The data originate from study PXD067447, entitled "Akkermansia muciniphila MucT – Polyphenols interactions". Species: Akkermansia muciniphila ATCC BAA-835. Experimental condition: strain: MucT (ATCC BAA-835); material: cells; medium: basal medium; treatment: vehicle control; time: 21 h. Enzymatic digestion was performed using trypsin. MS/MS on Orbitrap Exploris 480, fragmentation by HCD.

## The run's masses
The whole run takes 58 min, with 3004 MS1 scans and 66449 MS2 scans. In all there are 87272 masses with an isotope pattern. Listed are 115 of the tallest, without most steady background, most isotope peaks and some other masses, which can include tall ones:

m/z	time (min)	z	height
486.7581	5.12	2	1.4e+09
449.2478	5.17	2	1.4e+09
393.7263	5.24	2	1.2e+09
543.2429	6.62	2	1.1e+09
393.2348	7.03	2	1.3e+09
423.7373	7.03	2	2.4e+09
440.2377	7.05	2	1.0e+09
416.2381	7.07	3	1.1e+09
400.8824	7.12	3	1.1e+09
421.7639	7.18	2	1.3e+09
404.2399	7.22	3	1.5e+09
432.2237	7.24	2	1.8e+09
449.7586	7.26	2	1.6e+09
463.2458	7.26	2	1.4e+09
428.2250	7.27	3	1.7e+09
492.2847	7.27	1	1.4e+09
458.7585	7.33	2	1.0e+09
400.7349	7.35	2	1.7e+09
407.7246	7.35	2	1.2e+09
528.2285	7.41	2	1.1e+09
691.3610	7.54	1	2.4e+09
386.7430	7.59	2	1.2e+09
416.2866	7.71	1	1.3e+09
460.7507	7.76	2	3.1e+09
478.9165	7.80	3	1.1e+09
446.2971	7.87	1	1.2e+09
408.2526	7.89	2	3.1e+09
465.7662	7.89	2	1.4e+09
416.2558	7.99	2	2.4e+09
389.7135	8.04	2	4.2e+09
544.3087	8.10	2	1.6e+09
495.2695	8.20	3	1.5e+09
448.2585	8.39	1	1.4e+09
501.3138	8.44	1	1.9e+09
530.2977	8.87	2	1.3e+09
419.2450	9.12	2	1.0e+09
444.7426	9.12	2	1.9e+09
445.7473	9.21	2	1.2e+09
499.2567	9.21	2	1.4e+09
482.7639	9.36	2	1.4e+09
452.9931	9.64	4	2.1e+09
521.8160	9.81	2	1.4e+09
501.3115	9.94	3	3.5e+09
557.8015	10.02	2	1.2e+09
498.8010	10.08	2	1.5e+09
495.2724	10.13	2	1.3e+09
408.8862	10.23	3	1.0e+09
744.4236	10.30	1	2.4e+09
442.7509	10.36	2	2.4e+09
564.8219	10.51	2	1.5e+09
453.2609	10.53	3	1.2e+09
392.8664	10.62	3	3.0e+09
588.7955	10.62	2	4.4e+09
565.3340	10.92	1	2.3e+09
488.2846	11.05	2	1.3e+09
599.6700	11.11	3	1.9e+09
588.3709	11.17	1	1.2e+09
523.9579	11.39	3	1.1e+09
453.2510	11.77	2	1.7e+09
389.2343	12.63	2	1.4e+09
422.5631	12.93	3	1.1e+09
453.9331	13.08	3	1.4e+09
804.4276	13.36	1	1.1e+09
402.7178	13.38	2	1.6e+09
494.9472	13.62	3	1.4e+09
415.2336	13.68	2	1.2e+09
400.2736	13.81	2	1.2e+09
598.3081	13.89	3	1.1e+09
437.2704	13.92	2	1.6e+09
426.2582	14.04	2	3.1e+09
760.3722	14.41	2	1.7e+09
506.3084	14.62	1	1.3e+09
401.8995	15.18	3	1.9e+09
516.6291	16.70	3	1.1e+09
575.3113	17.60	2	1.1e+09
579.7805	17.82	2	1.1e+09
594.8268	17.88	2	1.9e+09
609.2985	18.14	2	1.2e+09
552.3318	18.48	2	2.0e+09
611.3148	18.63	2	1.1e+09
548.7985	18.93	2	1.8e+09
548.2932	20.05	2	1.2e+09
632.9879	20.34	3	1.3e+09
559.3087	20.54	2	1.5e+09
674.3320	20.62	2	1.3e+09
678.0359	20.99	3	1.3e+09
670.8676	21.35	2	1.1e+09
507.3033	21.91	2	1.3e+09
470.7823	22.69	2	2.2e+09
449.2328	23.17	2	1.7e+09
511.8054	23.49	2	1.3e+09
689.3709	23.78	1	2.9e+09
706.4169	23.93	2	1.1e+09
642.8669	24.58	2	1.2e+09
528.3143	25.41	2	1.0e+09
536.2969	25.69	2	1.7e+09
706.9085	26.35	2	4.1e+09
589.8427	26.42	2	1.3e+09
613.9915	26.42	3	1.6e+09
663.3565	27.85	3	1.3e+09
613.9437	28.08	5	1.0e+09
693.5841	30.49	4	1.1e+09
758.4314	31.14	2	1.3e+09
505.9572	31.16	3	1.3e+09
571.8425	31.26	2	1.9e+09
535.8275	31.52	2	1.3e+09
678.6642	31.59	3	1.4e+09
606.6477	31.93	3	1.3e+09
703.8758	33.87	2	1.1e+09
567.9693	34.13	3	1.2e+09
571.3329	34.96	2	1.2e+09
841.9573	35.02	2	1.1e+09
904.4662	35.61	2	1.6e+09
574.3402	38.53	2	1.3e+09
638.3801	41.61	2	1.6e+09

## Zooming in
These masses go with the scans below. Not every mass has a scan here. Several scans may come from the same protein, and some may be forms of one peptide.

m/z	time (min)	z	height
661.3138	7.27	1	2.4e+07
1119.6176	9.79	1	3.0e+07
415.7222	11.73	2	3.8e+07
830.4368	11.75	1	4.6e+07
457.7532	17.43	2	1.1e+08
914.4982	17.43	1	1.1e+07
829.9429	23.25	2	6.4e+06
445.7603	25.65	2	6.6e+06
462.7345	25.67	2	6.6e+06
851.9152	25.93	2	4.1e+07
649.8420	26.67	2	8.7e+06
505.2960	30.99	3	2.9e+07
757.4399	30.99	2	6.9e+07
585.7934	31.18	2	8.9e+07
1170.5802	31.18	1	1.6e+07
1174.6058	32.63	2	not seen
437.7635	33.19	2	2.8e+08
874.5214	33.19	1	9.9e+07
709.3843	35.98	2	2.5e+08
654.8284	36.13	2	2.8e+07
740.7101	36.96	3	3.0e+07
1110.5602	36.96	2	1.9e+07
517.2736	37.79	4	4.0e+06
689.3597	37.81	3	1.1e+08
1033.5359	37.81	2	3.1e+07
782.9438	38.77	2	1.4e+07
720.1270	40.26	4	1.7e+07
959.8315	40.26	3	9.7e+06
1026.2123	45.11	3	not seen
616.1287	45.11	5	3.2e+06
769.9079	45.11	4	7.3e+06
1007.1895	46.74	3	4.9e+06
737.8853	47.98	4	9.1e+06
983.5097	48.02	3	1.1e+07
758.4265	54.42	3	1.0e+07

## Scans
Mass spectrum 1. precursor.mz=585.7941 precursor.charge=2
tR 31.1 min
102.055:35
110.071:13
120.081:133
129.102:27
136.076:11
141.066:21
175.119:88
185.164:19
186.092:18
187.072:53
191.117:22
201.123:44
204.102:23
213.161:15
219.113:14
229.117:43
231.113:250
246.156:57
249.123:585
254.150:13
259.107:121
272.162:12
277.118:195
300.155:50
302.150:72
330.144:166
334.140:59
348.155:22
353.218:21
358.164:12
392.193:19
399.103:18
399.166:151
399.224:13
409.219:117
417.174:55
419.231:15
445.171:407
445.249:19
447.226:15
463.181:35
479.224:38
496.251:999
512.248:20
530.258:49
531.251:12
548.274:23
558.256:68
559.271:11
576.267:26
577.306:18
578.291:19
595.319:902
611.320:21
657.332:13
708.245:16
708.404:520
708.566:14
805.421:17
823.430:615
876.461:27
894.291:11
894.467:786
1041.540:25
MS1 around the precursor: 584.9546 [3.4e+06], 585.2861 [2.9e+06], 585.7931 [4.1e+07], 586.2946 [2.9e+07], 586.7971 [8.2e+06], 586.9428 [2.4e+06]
Leading candidate: EFADLVSYAR - 99%
Identified fragments: 102.055: a1 | 120.081: imm(F) | 136.076: imm(Y) | 175.119: y1 | 185.164: internal LV-CO | 187.072: internal AD | 191.117: internal FA-CO | 201.123: internal DL-CO | 213.161: internal LV | 219.113: internal FA | 229.117: internal DL | 246.156: y2 | 249.123: a2 | 259.107: b2-H2O | 277.118: b2 | 300.155: internal ADL | 330.144: b3-H2O | 334.140: internal FAD | 348.155: b3 | 392.193: y3-NH3 | 399.224: internal ADLV | 409.219: y3 | 445.171: b4-H2O | 447.226: internal FADL | 463.181: b4 | 479.224: y4-NH3 | 496.251: y4 | 548.274: a5 | 558.256: b5-H2O | 576.267: b5 | 577.306: y5-H2O | 578.291: y5-NH3 | 595.319: y5 | 708.404: y6 | 805.421: y7-H2O | 823.430: y7 | 876.461: y8-H2O | 894.467: y8 | 1041.540: y9

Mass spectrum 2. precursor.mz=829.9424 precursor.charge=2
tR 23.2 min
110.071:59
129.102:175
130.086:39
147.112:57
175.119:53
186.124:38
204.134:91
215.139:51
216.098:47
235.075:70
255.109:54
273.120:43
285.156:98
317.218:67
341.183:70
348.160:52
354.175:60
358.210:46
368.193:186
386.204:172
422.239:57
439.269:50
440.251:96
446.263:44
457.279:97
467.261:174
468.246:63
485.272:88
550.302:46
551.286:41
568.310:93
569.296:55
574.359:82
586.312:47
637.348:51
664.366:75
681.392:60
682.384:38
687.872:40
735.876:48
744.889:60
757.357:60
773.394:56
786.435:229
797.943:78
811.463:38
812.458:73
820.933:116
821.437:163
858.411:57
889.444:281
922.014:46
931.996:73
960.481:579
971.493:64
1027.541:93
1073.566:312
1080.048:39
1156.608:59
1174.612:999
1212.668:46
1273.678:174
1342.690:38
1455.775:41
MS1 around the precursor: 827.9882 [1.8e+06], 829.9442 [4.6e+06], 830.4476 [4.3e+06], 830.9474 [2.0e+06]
Leading candidate: LGNTVTIACPDKELGK - 99%
Identified fragments: 129.102: y1-H2O | 130.086: y1-NH3 | 147.112: y1 | 186.124: y2-H2O | 204.134: y2 | 215.139: internal TI | 216.098: internal NT | 255.109: internal GNT-H2O | 273.120: internal GNT | 285.156: b3 | 317.218: y3 | 341.183: internal PDK | 358.210: a4 | 368.193: b4-H2O | 386.204: b4 | 446.263: y4 | 457.279: a5 | 467.261: b5-H2O | 468.246: b5-NH3 | 485.272: b5 | 568.310: b6-H2O | 569.296: b6-NH3 | 574.359: y5 | 586.312: b6 | 637.348: y12++ | 681.392: b7-H2O | 682.384: b7-NH3 | 687.872: y13++ | 735.876: y14-H2O++ | 744.889: y14++ | 773.394: y15++ | 786.435: y7 | 820.933: p-H2O++ | 821.437: p-NH3++ | 889.444: y8 | 960.481: y9 | 1073.566: y10 | 1156.608: y11-H2O | 1174.612: y11 | 1273.678: y12

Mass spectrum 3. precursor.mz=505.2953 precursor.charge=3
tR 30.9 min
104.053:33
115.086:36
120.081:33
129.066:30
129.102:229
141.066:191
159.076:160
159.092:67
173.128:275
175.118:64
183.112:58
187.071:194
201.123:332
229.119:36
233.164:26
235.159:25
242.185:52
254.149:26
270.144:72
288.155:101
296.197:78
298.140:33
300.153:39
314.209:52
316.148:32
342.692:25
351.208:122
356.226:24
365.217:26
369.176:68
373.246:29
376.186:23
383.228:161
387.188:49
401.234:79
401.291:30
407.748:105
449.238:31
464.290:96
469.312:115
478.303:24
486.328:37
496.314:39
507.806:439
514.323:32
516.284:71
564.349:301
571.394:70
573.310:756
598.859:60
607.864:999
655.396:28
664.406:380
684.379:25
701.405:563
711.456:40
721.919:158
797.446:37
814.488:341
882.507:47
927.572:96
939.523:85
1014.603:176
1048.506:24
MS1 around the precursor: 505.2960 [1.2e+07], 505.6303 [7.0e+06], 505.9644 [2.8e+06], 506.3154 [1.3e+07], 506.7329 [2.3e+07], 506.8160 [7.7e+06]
Leading candidate: ADISLSLLKGGNLGR - 99%
Identified fragments: 159.076: a2 | 173.128: internal IS-CO | 175.118: y1 | 183.112: internal IS-H2O | 187.071: b2 | 201.123: internal IS | 229.119: internal DI | 242.185: internal LK | 270.144: internal SLS-H2O | 288.155: internal SLS | 296.197: internal ISL-H2O | 298.140: internal DIS-H2O | 300.153: b3 | 314.209: internal ISL | 316.148: internal DIS | 342.692: y7-NH3++ | 351.208: y7++ | 369.176: b4-H2O | 387.188: b4 | 407.748: y8++ | 464.290: y9++ | 507.806: y10++ | 516.284: y5 | 564.349: y11++ | 573.310: y6 | 598.859: y12-H2O++ | 607.864: y12++ | 655.396: y13-H2O++ | 664.406: y13++ | 684.379: y7-NH3 | 701.405: y7 | 721.919: y14++ | 814.488: y8 | 927.572: y9 | 1014.603: y10

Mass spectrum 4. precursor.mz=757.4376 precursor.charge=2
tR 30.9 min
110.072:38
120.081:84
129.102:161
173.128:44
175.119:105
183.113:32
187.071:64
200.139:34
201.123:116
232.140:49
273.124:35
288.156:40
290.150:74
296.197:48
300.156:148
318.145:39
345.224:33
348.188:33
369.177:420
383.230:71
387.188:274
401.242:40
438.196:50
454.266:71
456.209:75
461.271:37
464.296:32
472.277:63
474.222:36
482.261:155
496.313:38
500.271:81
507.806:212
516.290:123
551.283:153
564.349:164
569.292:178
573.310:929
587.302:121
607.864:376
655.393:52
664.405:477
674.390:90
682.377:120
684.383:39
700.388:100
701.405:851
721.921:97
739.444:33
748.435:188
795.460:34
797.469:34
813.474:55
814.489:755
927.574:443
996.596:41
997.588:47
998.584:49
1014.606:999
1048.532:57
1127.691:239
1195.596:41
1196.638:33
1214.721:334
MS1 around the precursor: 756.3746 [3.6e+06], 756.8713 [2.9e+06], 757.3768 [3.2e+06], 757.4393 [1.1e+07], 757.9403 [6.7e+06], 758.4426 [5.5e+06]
The same neutral mass as scan 3, at another charge and at about the same time. Recurring here: that scan's y8, y9, y10, y10++, y11++, y12++, y13++ and y14++.
Leading candidate: ADISLSLLKGGNLGR - 99%
Identified fragments: 173.128: internal IS-CO | 175.119: y1 | 183.113: internal IS-H2O | 187.071: b2 | 201.123: internal IS | 232.140: y2 | 288.156: internal SLS | 300.156: b3 | 345.224: y3 | 369.177: b4-H2O | 387.188: b4 | 401.242: internal ISLS | 472.277: a5 | 482.261: b5-H2O | 500.271: b5 | 507.806: y10++ | 516.290: y5 | 564.349: y11++ | 569.292: b6-H2O | 573.310: y6 | 587.302: b6 | 607.864: y12++ | 664.405: y13++ | 682.377: b7-H2O | 684.383: y7-NH3 | 700.388: b7 | 701.405: y7 | 721.921: y14++ | 748.435: p-H2O++ | 795.460: b8-H2O | 797.469: y8-NH3 | 813.474: b8 | 814.489: y8 | 927.574: y9 | 996.596: y10-H2O | 997.588: y10-NH3 | 998.584: b10 | 1014.606: y10 | 1127.691: y11 | 1214.721: y12

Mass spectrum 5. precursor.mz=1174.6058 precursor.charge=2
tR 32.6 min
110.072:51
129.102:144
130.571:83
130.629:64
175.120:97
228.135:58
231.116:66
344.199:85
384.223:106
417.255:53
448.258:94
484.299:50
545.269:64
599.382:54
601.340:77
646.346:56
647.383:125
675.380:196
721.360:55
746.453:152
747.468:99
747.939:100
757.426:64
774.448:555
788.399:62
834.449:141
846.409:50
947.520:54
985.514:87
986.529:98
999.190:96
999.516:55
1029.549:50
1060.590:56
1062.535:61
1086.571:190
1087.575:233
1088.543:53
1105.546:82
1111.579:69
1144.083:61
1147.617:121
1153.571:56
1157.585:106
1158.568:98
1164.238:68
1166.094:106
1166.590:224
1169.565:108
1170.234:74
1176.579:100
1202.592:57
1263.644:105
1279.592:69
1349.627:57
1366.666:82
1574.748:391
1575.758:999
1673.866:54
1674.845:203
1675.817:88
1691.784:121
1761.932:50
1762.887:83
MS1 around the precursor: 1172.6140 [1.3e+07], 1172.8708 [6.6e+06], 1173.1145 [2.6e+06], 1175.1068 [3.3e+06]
Leading candidate: KYGVNIVPEFDTPGHALSFTR - 90%
Identified fragments: 110.072: imm(H) | 175.120: y1 | 384.223: internal GVNI | 448.258: b4 | 545.269: b5-NH3 | 647.383: a6 | 675.380: b6 | 746.453: a7 | 757.426: b7-NH3 | 774.448: b7 | 985.514: y9 | 1086.571: y10 | 1087.575: y10 isotope | 1147.617: b10 | 1166.094: p-NH3++ | 1166.590: p-NH3++ isotope | 1574.748: y14

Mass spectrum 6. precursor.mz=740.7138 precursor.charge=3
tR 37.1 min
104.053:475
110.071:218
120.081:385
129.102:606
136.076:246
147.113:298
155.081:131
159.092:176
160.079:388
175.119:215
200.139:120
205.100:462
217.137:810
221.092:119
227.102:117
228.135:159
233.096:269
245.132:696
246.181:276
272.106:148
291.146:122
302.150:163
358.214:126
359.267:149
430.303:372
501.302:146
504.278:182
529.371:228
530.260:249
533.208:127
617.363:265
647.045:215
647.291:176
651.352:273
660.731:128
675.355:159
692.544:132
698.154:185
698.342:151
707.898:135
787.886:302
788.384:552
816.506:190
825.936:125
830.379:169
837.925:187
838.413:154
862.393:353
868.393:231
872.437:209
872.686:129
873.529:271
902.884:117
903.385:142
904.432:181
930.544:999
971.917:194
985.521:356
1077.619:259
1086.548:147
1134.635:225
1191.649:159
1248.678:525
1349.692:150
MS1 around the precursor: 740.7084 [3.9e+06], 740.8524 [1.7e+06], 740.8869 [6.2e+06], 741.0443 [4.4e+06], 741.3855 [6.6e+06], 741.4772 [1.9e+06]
Relative to scan 5, the neutral mass is about 128.08 Da lighter. Recurring here: scan 5's y1, y9 and y10.
Leading candidate: YGVNIVPEFDTPGHALSFTR - 90%
Identified fragments: 110.071: imm(H) | 120.081: imm(F) | 136.076: imm(Y) | 175.119: y1 | 221.092: b2 | 302.150: b3-H2O | 530.260: b5-NH3 | 787.886: y14++ | 788.384: y14++ isotope | 872.437: b8 | 985.521: y9 | 1086.548: y10

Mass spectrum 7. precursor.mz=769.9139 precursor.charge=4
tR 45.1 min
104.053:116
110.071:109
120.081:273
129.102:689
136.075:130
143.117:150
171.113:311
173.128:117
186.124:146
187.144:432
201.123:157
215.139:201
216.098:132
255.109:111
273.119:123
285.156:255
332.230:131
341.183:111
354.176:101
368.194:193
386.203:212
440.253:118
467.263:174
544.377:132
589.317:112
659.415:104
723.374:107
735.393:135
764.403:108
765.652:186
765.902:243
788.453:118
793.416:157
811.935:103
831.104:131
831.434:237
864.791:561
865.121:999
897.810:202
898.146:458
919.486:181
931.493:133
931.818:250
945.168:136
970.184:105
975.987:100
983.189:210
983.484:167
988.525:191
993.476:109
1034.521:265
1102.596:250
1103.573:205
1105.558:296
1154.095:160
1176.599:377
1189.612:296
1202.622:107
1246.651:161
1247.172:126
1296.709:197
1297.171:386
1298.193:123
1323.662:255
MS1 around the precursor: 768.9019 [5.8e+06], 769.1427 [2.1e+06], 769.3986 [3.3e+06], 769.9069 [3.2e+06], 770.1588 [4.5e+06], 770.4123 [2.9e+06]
Leading candidate: LGNTVTIACPDKELGKLFAADMEDVLGKK - 90%
Identified fragments: 104.053: imm(M) | 120.081: imm(F) | 129.102: y1-H2O | 143.117: a2 | 171.113: b2 | 173.128: internal TV-CO | 186.124: internal GK | 187.144: internal TI-CO | 201.123: internal TV | 215.139: internal TI | 216.098: internal NT | 255.109: internal GNT-H2O | 273.119: internal GNT | 285.156: b3 | 332.230: y3 | 341.183: internal PDK | 368.194: b4-H2O | 386.203: b4 | 467.263: b5-H2O | 544.377: y5 | 659.415: y6 | 735.393: y20+++ | 765.652: p-NH3++++ | 765.902: p-NH3++++ isotope | 788.453: y7 | 793.416: y22+++ | 811.935: b16-H2O++ | 831.104: y23+++ | 831.434: y23+++ isotope | 864.791: y24+++ | 865.121: y24+++ isotope | 897.810: y25+++ | 898.146: y25+++ isotope | 919.486: y8 | 931.493: y26+++ | 988.525: y28+++ | 1034.521: y9 | 1102.596: y20++ | 1105.558: y10 | 1154.095: y21++ | 1176.599: y11 | 1189.612: y22++ | 1323.662: y12

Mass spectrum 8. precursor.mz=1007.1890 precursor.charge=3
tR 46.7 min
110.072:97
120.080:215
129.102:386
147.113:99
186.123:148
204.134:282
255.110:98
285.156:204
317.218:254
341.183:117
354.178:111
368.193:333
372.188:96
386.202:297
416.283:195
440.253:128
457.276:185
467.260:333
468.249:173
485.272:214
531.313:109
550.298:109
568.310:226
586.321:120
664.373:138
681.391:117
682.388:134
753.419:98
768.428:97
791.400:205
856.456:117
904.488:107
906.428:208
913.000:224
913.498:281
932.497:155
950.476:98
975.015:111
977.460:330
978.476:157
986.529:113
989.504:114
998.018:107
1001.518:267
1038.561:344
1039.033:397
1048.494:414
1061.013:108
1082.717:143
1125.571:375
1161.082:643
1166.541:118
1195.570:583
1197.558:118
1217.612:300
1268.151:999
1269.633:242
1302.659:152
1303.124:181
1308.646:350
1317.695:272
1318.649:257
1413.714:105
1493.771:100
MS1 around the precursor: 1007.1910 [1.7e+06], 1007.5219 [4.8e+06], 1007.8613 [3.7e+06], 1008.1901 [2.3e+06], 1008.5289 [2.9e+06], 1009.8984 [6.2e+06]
Compared with scan 7, this peptide measures about 57.08 Da lighter. Shared peaks include scan 7's b3 and b4. Shifted by that mass, divided by the ion's charge: that scan's y9 to 977.460, y10 to 1048.494, y21++ to 1125.571 (y20++ here), y22++ to 1161.082 (y21++ here).
Leading candidate: LGNTVTIAC[Propionamide]PDKELGKLFAADMEDVLGK - 70%; anything else - 30%
Identified fragments: 120.080: imm(F) | 129.102: y1-H2O | 147.113: y1 | 186.123: y2-H2O | 204.134: y2 | 285.156: b3 | 317.218: y3 | 341.183: internal PDK | 368.193: b4-H2O | 372.188: internal GNTV | 386.202: b4 | 416.283: y4 | 457.276: a5 | 467.260: b5-H2O | 468.249: b5-NH3 | 485.272: b5 | 531.313: y5 | 568.310: b6-H2O | 586.321: b6 | 681.391: b7-H2O | 682.388: b7-NH3 | 753.419: b8-NH3 | 791.400: y7 | 856.456: b16++ | 904.488: b17-NH3++ | 906.428: y8 | 913.000: b17++ | 913.498: b17++ isotope | 932.497: y17++ | 977.460: y9 | 986.529: b18++ | 1001.518: p-NH3+++ | 1048.494: y10 | 1125.571: y20++ | 1161.082: y21++ | 1195.570: y11 | 1217.612: y22++ | 1268.151: y23++ | 1308.646: y12 | 1317.695: y24++ | 1413.714: b13 | 1493.771: y14

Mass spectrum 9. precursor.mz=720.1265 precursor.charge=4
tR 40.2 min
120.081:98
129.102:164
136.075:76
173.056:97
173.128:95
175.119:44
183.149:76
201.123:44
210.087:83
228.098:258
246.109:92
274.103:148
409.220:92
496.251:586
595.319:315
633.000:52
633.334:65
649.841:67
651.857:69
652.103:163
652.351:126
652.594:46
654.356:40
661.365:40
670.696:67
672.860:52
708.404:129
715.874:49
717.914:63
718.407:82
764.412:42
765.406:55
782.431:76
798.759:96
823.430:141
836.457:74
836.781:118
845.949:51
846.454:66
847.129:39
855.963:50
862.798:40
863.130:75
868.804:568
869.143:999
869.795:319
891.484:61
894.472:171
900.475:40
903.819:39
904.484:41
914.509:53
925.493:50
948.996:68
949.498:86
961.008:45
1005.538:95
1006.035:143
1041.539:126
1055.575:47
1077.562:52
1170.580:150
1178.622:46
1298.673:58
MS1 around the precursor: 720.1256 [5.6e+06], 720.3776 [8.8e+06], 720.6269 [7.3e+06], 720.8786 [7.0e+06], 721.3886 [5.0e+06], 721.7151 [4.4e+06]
Relative to scan 1, the neutral mass is about 1706.90 Da heavier. Recurring here: that scan's y1, y3, y4, y5, y6, y7, y8 and y9.
Leading candidate: DGTPLTARDLFYTKKEFADLVSYAR - 99%
Identified fragments: 120.081: imm(F) | 136.075: imm(Y) | 173.056: b2 | 175.119: y1 | 246.109: a3 | 274.103: b3 | 409.220: y3 | 496.251: y4 | 595.319: y5 | 649.841: y11++ | 654.356: internal PLTARD | 708.404: y6 | 715.874: p-NH3++++ | 764.412: y13++ | 798.759: y20+++ | 823.430: y7 | 845.949: y14++ | 846.454: y14++ isotope | 868.804: y22+++ | 869.143: y22+++ isotope | 894.472: y8 | 1041.539: y9 | 1170.580: y10 | 1298.673: y11

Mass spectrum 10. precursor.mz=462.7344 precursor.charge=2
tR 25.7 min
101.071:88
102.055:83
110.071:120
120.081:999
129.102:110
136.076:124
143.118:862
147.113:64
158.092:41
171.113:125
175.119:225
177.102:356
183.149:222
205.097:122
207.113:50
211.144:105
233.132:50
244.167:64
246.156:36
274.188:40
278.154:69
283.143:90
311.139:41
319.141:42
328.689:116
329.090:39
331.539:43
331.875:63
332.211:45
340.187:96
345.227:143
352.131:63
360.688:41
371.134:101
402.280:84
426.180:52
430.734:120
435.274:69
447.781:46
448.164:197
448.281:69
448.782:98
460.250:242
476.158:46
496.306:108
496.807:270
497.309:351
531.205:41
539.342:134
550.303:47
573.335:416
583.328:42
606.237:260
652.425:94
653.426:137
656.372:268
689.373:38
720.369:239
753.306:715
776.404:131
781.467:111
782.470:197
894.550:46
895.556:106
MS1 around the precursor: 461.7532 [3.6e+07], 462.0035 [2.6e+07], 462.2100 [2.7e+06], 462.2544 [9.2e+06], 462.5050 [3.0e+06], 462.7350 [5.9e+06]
Leading candidate: GFM[Oxidation]LDVAR - 99%
Identified fragments: 120.081: imm(F) | 158.092: y1-NH3 | 175.119: y1 | 177.102: a2 | 205.097: b2 | 246.156: y2 | 328.689: y6-CH4SO++ | 345.227: y3 | 352.131: b3 | 360.688: y6++ | 430.734: p-CH4SO++ | 460.250: y4 | 573.335: y5 | 656.372: y6-CH4SO | 720.369: y6
Looks chimeric with: FYNGEQIPLELHKVR, charge 4, m/z 461.50; its peaks: 274.188: y2 | 311.139: b2 | 402.280: y3 | 539.342: y4 | 652.425: y5 | 781.467: y6 | 894.550: y7

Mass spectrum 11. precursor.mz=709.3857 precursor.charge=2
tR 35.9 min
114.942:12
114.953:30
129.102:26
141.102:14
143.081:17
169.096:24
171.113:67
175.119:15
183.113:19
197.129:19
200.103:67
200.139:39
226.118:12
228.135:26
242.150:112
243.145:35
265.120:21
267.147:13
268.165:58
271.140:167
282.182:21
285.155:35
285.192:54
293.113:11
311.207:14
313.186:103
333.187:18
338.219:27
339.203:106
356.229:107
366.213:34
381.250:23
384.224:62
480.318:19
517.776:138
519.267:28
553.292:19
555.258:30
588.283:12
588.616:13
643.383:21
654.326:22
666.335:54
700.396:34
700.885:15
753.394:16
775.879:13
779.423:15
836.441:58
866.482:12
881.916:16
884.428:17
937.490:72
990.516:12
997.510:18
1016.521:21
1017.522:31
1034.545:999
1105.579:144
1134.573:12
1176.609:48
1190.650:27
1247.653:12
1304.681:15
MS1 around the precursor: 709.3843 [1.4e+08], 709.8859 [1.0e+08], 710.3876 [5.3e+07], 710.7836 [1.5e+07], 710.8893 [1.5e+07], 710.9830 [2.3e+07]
Leading candidate: LGAAAPTGLFWGTR - 99%
Identified fragments: 141.102: internal AP-CO | 143.081: internal AA | 169.096: internal AP | 171.113: b2 | 175.119: y1 | 200.103: internal GAA | 242.150: b3 | 271.140: internal GAAA | 285.192: a4 | 313.186: b4 | 333.187: y3 | 356.229: a5 | 366.213: b5-H2O | 384.224: b5 | 517.776: y9++ | 519.267: y4 | 553.292: y10++ | 666.335: y5 | 779.423: y6 | 836.441: y7 | 937.490: y8 | 1016.521: y9-H2O | 1017.522: y9-NH3 | 1034.545: y9 | 1105.579: y10 | 1176.609: y11 | 1247.653: y12 | 1304.681: y13
Looks chimeric with: QVGVPAIVVYMNK, charge 2, m/z 709.40; its peaks: 228.135: b2 | 285.155: b3 | 555.258: y4 | 654.326: y5 | 753.394: y6 | 866.482: y7

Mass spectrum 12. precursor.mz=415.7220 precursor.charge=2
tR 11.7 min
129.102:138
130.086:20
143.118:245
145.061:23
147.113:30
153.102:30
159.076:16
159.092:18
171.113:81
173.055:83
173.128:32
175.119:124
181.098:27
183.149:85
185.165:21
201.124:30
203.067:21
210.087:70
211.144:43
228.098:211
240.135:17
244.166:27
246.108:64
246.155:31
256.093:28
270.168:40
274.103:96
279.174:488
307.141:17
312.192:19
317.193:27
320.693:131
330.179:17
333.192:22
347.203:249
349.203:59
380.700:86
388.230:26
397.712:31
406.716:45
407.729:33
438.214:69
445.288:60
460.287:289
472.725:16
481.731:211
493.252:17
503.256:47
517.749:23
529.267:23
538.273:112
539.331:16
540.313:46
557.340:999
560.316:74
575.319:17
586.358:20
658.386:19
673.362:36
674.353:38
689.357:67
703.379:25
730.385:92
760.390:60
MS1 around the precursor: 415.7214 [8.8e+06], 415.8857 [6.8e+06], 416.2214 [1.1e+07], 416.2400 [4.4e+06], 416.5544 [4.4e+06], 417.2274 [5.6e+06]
Relative to scan 9, this peptide measures about 2047.05 Da lighter. Recurring here: that scan's b2, b3 and y1.
Leading candidate: DGTPLTAR - 99%
Identified fragments: 145.061: a2 | 159.076: internal GT | 173.055: b2 | 175.119: y1 | 183.149: internal PL-CO | 211.144: internal PL | 246.108: a3 | 246.155: y2 | 256.093: b3-H2O | 270.168: y5-H2O++ | 274.103: b3 | 279.174: y5++ | 312.192: internal TPL | 320.693: y6-H2O++ | 330.179: y3-NH3 | 347.203: y3 | 349.203: y7-H2O++ | 406.716: p-H2O++ | 460.287: y4 | 539.331: y5-H2O | 540.313: y5-NH3 | 557.340: y5 | 658.386: y6

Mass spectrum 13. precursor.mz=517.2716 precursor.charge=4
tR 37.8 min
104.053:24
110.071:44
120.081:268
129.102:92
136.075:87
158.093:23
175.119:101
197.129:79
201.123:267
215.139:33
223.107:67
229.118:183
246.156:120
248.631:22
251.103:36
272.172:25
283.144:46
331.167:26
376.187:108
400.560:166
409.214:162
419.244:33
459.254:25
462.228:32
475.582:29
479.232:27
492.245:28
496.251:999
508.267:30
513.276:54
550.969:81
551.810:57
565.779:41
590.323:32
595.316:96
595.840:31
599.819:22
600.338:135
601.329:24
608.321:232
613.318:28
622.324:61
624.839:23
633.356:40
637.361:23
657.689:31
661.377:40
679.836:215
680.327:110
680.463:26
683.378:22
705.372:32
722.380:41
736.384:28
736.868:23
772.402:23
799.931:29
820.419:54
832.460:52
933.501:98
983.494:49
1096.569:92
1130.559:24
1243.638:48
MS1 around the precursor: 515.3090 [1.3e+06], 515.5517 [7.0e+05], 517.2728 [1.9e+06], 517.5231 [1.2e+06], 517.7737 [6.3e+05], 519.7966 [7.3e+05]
Compared with scan 9, this peptide measures about 811.42 Da lighter. The peaks in common include scan 9's y1, y3, y4 and y5.
Leading candidate: DLFYTKKEFADLVSYAR - 99%
Identified fragments: 120.081: imm(F) | 136.075: imm(Y) | 158.093: y1-NH3 | 175.119: y1 | 201.123: a2 | 223.107: internal SY-CO | 229.118: b2 | 246.156: y2 | 248.631: y4++ | 251.103: internal SY | 376.187: b3 | 409.214: y3 | 479.232: y4-NH3 | 496.251: y4 | 513.276: b8++ | 595.316: y5 | 613.318: y15+++ | 622.324: b10++ | 679.836: b11++ | 705.372: y12-NH3++ | 736.384: b12++ | 820.419: b14-H2O++ | 1243.638: b10

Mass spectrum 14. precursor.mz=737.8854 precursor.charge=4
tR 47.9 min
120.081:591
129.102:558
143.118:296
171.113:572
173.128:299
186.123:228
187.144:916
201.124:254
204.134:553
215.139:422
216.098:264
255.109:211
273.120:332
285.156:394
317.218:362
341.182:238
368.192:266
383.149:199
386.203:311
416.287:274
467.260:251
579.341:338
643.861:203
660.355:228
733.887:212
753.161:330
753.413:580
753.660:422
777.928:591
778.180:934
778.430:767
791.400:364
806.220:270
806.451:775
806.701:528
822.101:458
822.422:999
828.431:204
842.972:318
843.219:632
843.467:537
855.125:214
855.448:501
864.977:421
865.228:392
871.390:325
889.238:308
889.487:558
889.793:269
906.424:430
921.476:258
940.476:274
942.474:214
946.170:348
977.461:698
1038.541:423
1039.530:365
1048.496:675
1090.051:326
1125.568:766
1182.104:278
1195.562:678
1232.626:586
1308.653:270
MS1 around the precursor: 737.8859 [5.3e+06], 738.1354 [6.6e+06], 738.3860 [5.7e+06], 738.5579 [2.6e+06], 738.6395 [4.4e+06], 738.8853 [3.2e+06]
Against scan 7, this peptide measures about 128.11 Da lighter. The peaks in common include that scan's b2, b3 and b4. Shifted by that mass: that scan's y7 to 660.355 (y6 here), y9 to 906.424 (y8 here), y10 to 977.461 (y9 here), y11 to 1048.496 (y10 here), y12 to 1195.562 (y11 here).
Leading candidate: LGNTVTIACPDKELGKLFAADMEDVLGK - 99%
Identified fragments: 120.081: imm(F) | 129.102: y1-H2O | 143.118: a2 | 171.113: b2 | 173.128: internal TV-CO | 186.123: y2-H2O | 187.144: internal TI-CO | 201.124: internal TV | 204.134: y2 | 215.139: internal TI | 216.098: internal NT | 255.109: internal GNT-H2O | 273.120: internal GNT | 285.156: b3 | 317.218: y3 | 341.182: internal PDK | 368.192: b4-H2O | 386.203: b4 | 416.287: y4 | 467.260: b5-H2O | 660.355: y6 | 753.413: b8-NH3 | 791.400: y7 | 855.448: b9-H2O | 906.424: y8 | 977.461: y9 | 1038.541: y19++ | 1048.496: y10 | 1090.051: y20++ | 1125.568: y21++ | 1182.104: y22++ | 1195.562: y11 | 1232.626: y23++ | 1308.653: y12

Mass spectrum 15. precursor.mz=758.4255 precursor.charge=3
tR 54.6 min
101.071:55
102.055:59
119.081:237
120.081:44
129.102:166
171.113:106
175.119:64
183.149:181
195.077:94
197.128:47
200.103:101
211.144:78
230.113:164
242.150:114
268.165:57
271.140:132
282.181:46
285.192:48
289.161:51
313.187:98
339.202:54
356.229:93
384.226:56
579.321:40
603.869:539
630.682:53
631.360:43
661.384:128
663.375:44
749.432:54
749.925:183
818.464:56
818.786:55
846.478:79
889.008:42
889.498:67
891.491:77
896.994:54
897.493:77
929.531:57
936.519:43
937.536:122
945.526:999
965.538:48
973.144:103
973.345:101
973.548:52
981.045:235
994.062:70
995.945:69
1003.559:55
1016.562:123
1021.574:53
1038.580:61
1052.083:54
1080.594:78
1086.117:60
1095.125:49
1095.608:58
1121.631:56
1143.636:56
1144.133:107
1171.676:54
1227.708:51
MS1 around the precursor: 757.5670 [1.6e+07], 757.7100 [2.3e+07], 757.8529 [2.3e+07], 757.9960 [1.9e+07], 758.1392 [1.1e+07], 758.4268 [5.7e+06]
Compared with scan 11, the neutral mass is about 855.50 Da heavier. The peaks in common include scan 11's b2, b3, b4, b5 and y1. Moved by the same mass, divided by the ion's charge: scan 11's y9++ to 945.526 (y16++ here), y10++ to 981.045 (y17++ here).
Leading candidate: LGAAAPTGLFWGTRTLLQMLR - 90%
Identified fragments: 101.071: imm(Q) | 120.081: imm(F) | 171.113: b2 | 175.119: y1 | 200.103: internal GAA | 242.150: b3 | 271.140: internal GAAA | 285.192: a4 | 313.187: b4 | 356.229: a5 | 384.226: b5 | 846.478: y14++ | 896.994: y15++ | 897.493: y15++ isotope | 936.519: y16-H2O++ | 945.526: y16++ | 981.045: y17++ | 1016.562: y18++ | 1052.083: y19++ | 1080.594: y20++

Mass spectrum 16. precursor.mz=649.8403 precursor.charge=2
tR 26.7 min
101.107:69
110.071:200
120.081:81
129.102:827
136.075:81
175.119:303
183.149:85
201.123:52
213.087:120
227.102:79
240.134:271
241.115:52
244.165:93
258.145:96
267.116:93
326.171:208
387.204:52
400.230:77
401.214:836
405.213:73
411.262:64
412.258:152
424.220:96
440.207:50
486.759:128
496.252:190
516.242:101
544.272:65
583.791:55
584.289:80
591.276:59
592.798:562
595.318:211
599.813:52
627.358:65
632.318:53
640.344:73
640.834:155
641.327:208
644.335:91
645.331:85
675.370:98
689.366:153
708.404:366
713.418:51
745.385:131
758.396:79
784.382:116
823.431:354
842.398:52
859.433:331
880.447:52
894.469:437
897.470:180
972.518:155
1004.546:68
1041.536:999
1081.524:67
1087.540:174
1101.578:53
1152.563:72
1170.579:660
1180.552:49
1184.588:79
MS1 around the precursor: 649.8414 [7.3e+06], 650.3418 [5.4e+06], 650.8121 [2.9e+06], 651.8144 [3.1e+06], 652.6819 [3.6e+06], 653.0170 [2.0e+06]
Against scan 1, the neutral mass is about 128.09 Da heavier. Recurring here: that scan's y1, y4, y5, y6, y7, y8 and y9. Shifted by that mass: scan 1's b2 to 405.213 (b3 here), b4 to 591.276 (b5 here).
Leading candidate: KEFADLVSYAR - 99%
Identified fragments: 101.107: a1 | 120.081: imm(F) | 136.075: imm(Y) | 175.119: y1 | 240.134: b2-H2O | 241.115: b2-NH3 | 258.145: b2 | 387.204: b3-H2O | 405.213: b3 | 496.252: y4 | 591.276: b5 | 595.318: y5 | 640.834: p-H2O++ | 641.327: p-NH3++ | 708.404: y6 | 823.431: y7 | 894.469: y8 | 1041.536: y9 | 1152.563: y10-H2O | 1170.579: y10
Looks chimeric with: VPEITMQVPAGR, charge 2, m/z 649.35; its peaks: 326.171: b3 | 400.230: y4 | 627.358: y6 | 758.396: y7 | 1101.578: y10

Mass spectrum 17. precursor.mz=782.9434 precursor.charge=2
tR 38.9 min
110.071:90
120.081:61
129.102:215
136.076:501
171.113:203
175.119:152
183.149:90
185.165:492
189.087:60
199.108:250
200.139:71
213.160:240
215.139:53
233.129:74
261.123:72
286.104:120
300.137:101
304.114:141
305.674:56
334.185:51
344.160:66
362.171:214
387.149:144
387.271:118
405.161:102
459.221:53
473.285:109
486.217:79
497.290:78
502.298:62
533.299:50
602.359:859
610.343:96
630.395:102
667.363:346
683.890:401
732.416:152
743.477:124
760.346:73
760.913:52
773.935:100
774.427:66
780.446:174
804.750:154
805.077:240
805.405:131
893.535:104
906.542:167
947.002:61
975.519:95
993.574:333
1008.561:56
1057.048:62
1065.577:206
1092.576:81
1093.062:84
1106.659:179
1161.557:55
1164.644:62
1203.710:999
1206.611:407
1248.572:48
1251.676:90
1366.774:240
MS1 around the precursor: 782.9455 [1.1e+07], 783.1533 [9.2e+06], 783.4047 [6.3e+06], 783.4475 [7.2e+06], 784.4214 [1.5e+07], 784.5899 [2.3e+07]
Leading candidate: TPYPLSYLKDVIR - 99%
Identified fragments: 136.076: imm(Y) | 171.113: a2 | 175.119: y1 | 199.108: b2 | 233.129: internal PY-CO | 261.123: internal PY | 344.160: b3-H2O | 362.171: b3 | 387.271: y3 | 459.221: b4 | 497.290: y8++ | 502.298: y4 | 602.359: y10++ | 630.395: y5 | 683.890: y11++ | 732.416: y12++ | 743.477: y6 | 773.935: p-H2O++ | 774.427: p-NH3++ | 906.542: y7 | 993.574: y8 | 1106.659: y9 | 1203.710: y10 | 1366.774: y11
Looks chimeric with: VLTSDTVPMAYGPKVDCVSVGDLLGHAVQR, charge 4, m/z 782.65; its peaks: 213.160: b2 | 473.285: y4 | 610.343: y5 | 667.363: y6 | 780.446: y7 | 893.535: y8 | 1008.561: y9 | 1065.577: y10 | 1164.644: y11 | 1251.676: y12

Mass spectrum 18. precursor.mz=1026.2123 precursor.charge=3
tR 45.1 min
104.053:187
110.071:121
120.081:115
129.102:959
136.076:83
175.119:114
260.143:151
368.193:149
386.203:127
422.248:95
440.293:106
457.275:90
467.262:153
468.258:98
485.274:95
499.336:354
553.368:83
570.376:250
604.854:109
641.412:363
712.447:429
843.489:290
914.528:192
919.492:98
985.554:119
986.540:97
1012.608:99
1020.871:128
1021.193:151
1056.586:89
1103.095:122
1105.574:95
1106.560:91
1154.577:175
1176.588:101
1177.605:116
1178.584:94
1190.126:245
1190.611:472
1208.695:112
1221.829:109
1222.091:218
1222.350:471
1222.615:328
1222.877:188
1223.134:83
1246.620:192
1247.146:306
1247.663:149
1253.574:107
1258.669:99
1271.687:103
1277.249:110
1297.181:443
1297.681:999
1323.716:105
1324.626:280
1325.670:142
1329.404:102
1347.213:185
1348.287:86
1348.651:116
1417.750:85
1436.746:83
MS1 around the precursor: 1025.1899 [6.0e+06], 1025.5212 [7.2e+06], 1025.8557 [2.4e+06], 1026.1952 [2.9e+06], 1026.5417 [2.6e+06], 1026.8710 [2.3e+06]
The same neutral mass as scan 7, at another charge and at about the same time. The peaks in common include that scan's b4, y8, y10 and y11.
Leading candidate: LGNTVTIACPDKELGKLFAADMEDVLGKK - 60%; anything else - 40%
Identified fragments: 104.053: imm(M) | 120.081: imm(F) | 129.102: y1-H2O | 368.193: b4-H2O | 386.203: b4 | 457.275: a5 | 467.262: b5-H2O | 485.274: b5 | 919.492: y8 | 986.540: b19++ | 1105.574: y10 | 1176.588: y11 | 1436.746: y13

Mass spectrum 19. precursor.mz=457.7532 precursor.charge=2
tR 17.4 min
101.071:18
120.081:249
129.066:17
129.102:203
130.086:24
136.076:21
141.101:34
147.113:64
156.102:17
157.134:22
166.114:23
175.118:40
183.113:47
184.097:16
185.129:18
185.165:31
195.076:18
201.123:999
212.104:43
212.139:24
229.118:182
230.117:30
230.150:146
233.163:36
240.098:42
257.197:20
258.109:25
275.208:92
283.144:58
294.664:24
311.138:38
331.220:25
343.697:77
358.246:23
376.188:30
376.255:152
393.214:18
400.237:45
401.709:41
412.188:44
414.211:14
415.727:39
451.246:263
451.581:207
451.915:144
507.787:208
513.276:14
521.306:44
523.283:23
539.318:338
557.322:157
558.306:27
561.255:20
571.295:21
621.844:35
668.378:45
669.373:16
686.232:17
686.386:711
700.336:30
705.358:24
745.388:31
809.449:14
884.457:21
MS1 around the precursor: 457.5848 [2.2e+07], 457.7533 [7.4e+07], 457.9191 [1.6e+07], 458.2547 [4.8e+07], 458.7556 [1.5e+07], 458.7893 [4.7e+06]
Leading candidate: DLFYTKK - 99%
Identified fragments: 120.081: imm(F) | 129.102: y1-H2O | 130.086: y1-NH3 | 136.076: imm(Y) | 147.113: y1 | 201.123: a2 | 212.139: internal TK-H2O | 229.118: b2 | 230.150: internal TK | 257.197: y2-H2O | 275.208: y2 | 283.144: internal FY-CO | 311.138: internal FY | 343.697: y5++ | 358.246: y3-H2O | 376.188: b3 | 376.255: y3 | 393.214: internal YTK | 400.237: y6++ | 412.188: internal FYT | 521.306: y4-H2O | 539.318: y4 | 668.378: y5-H2O | 686.386: y5

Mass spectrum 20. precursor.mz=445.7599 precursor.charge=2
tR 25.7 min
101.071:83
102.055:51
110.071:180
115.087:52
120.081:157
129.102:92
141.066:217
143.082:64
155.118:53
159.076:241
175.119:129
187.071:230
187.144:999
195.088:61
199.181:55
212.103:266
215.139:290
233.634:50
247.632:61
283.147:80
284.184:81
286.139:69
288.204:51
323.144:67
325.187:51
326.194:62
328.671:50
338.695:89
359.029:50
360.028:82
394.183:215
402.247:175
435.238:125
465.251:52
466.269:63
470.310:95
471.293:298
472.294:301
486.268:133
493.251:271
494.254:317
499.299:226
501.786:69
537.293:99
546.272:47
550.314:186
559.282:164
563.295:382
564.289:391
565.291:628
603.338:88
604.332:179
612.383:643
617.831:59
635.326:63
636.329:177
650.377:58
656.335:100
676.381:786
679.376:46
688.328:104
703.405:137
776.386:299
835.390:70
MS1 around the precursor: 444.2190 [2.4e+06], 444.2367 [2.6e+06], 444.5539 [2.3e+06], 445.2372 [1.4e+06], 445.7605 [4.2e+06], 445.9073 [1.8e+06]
Leading candidate: TLLQM[Oxidation]LR - 99%
Identified fragments: 101.071: imm(Q) | 175.119: y1 | 187.144: a2 | 215.139: b2 | 288.204: y2 | 338.695: y5++ | 435.238: y3 | 499.299: y4-CH4SO | 546.272: y4-NH3 | 563.295: y4 | 612.383: y5-CH4SO | 676.381: y5

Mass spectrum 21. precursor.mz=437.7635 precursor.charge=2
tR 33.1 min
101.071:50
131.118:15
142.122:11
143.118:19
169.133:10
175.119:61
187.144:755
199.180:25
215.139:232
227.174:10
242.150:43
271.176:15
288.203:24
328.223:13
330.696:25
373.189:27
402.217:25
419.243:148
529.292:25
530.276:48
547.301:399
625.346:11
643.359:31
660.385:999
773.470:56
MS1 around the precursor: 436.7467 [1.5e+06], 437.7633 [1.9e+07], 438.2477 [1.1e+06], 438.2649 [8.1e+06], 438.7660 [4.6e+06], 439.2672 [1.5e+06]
Compared with scan 20, the neutral mass is about 15.99 Da lighter. Shared peaks include scan 20's b2, y1 and y2. Moved by the same mass, divided by the ion's charge: scan 20's y3 to 419.243, y4 to 547.301, y5 to 660.385, y5++ to 330.696.
Leading candidate: TLLQMLR - 99%
Identified fragments: 101.071: imm(Q) | 175.119: y1 | 187.144: a2 | 199.180: internal LL-CO | 215.139: b2 | 227.174: internal LL | 242.150: internal LQ | 271.176: y2-NH3 | 288.203: y2 | 328.223: b3 | 330.696: y5++ | 373.189: internal LQM | 402.217: y3-NH3 | 419.243: y3 | 529.292: y4-H2O | 530.276: y4-NH3 | 547.301: y4 | 643.359: y5-NH3 | 660.385: y5 | 773.470: y6

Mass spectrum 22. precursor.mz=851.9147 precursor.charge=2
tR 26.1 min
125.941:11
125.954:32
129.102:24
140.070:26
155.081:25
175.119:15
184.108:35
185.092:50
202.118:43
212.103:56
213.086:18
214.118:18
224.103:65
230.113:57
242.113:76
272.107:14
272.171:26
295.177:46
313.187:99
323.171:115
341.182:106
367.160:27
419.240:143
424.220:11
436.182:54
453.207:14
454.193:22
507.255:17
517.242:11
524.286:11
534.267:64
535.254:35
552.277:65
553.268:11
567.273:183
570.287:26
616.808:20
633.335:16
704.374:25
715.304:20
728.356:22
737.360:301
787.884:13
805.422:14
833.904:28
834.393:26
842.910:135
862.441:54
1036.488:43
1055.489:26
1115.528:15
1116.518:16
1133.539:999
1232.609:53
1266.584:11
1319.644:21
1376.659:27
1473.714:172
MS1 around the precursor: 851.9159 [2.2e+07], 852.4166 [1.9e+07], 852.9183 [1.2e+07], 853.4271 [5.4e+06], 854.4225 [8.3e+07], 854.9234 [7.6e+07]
Leading candidate: QTPGSVPC[Propionamide]GTAVDFPR - 90%
Identified fragments: 155.081: internal PG | 175.119: y1 | 202.118: a2 | 212.103: b2-H2O | 213.086: b2-NH3 | 224.103: internal PGS-H2O | 230.113: b2 | 242.113: internal PGS | 272.107: internal PC[Propionamide] | 272.171: y2 | 341.182: internal PGSV | 367.160: b4-NH3 | 419.240: y3 | 453.207: b5-H2O | 454.193: b5-NH3 | 517.242: y4-NH3 | 534.267: y4 | 552.277: b6-H2O | 567.273: y10++ | 570.287: b6 | 616.808: y11++ | 633.335: y5 | 704.374: y6 | 728.356: y14-H2O++ | 737.360: y14++ | 787.884: y15++ | 805.422: y7 | 842.910: p-H2O++ | 862.441: y8 | 1036.488: y9 | 1115.528: y10-H2O | 1116.518: y10-NH3 | 1133.539: y10 | 1232.609: y11 | 1266.584: b13-H2O | 1319.644: y12 | 1376.659: y13 | 1473.714: y14

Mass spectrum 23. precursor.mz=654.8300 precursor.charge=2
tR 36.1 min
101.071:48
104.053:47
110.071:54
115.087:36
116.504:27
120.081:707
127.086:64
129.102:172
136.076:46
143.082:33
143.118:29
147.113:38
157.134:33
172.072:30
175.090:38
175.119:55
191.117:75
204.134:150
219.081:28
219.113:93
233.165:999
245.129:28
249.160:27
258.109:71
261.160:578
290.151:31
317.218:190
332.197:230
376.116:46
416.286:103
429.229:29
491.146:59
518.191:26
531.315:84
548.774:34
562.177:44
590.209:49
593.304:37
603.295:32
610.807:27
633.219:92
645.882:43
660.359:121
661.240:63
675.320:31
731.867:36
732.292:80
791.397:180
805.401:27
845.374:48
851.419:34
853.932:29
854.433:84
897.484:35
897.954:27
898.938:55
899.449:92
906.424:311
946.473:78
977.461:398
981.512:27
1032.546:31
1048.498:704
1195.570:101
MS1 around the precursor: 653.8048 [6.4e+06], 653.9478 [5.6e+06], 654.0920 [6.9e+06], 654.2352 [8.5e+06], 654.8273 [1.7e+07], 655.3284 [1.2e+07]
Relative to scan 14, the neutral mass is about 1639.87 Da lighter. Recurring here: scan 14's y3, y4, y6, y7, y8, y9, y10 and y11.
Leading candidate: LFAADMEDVLGK - 99%
Identified fragments: 104.053: imm(M) | 115.087: internal AA-CO | 120.081: imm(F) | 129.102: y1-H2O | 143.082: internal AA | 147.113: y1 | 191.117: internal FA-CO | 204.134: y2 | 219.113: internal FA | 233.165: a2 | 258.109: internal AAD | 261.160: b2 | 290.151: internal FAA | 317.218: y3 | 332.197: b3 | 376.116: internal DME | 416.286: y4 | 491.146: internal DMED | 531.315: y5 | 660.359: y6 | 791.397: y7 | 906.424: y8 | 977.461: y9 | 1048.498: y10 | 1195.570: y11

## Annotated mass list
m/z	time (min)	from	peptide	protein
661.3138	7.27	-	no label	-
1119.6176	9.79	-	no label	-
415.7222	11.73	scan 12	DGTPLTAR	Amuc_2136
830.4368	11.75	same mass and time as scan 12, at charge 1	DGTPLTAR	Amuc_2136
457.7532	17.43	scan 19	DLFYTKK	Amuc_2136
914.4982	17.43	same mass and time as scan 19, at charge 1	DLFYTKK	Amuc_2136
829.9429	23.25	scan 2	LGNTVTIACPDKELGK	Amuc_2136
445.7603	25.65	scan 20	TLLQM[Oxidation]LR	Amuc_2136
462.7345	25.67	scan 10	GFM[Oxidation]LDVAR	Amuc_2136
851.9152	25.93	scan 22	QTPGSVPC[Propionamide]GTAVDFPR	Amuc_2136
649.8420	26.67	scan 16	KEFADLVSYAR	Amuc_2136
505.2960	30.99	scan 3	ADISLSLLKGGNLGR	Amuc_2136
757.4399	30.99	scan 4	ADISLSLLKGGNLGR	Amuc_2136
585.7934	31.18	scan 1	EFADLVSYAR	Amuc_2136
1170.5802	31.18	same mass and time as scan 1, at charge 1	EFADLVSYAR	Amuc_2136
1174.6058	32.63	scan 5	KYGVNIVPEFDTPGHALSFTR	Amuc_2136
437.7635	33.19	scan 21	TLLQMLR	Amuc_2136
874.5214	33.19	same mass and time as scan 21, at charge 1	TLLQMLR	Amuc_2136
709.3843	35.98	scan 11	LGAAAPTGLFWGTR	Amuc_2136
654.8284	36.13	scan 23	LFAADMEDVLGK	Amuc_2136
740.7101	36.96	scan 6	YGVNIVPEFDTPGHALSFTR	Amuc_2136
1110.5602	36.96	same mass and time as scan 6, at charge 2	YGVNIVPEFDTPGHALSFTR	Amuc_2136
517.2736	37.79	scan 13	DLFYTKKEFADLVSYAR	Amuc_2136
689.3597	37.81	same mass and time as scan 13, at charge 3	DLFYTKKEFADLVSYAR	Amuc_2136
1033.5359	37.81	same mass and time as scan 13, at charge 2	DLFYTKKEFADLVSYAR	Amuc_2136
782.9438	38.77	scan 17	TPYPLSYLKDVIR	Amuc_2136
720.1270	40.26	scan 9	DGTPLTARDLFYTKKEFADLVSYAR	Amuc_2136
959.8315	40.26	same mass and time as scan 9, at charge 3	DGTPLTARDLFYTKKEFADLVSYAR	Amuc_2136
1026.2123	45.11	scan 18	LGNTVTIACPDKELGKLFAADMEDVLGKK (uncertain)	Amuc_2136, if the peptide is right
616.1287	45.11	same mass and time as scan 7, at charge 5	LGNTVTIACPDKELGKLFAADMEDVLGKK	Amuc_2136
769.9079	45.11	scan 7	LGNTVTIACPDKELGKLFAADMEDVLGKK	Amuc_2136
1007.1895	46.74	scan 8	LGNTVTIAC[Propionamide]PDKELGKLFAADMEDVLGK (uncertain)	Amuc_2136, if the peptide is right
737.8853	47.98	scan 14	LGNTVTIACPDKELGKLFAADMEDVLGK	Amuc_2136
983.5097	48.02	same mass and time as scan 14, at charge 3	LGNTVTIACPDKELGKLFAADMEDVLGK	Amuc_2136
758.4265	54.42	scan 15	LGAAAPTGLFWGTRTLLQMLR	Amuc_2136

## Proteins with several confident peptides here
- Scans 1, 2, 3, 4, 5, 6, 7, 9, 10, 11, 12, 13, 14, 15, 16, 17, 19, 20, 21, 22 and 23: 19 peptides of Beta-hexosaminidase Amuc_2136 (Amuc_2136, B2UPR7). These scans cover residues 129-157, 167-181, 195-231, 236-256 and 305-350 of its 756 residues. Scans 8 and 18 may belong here too.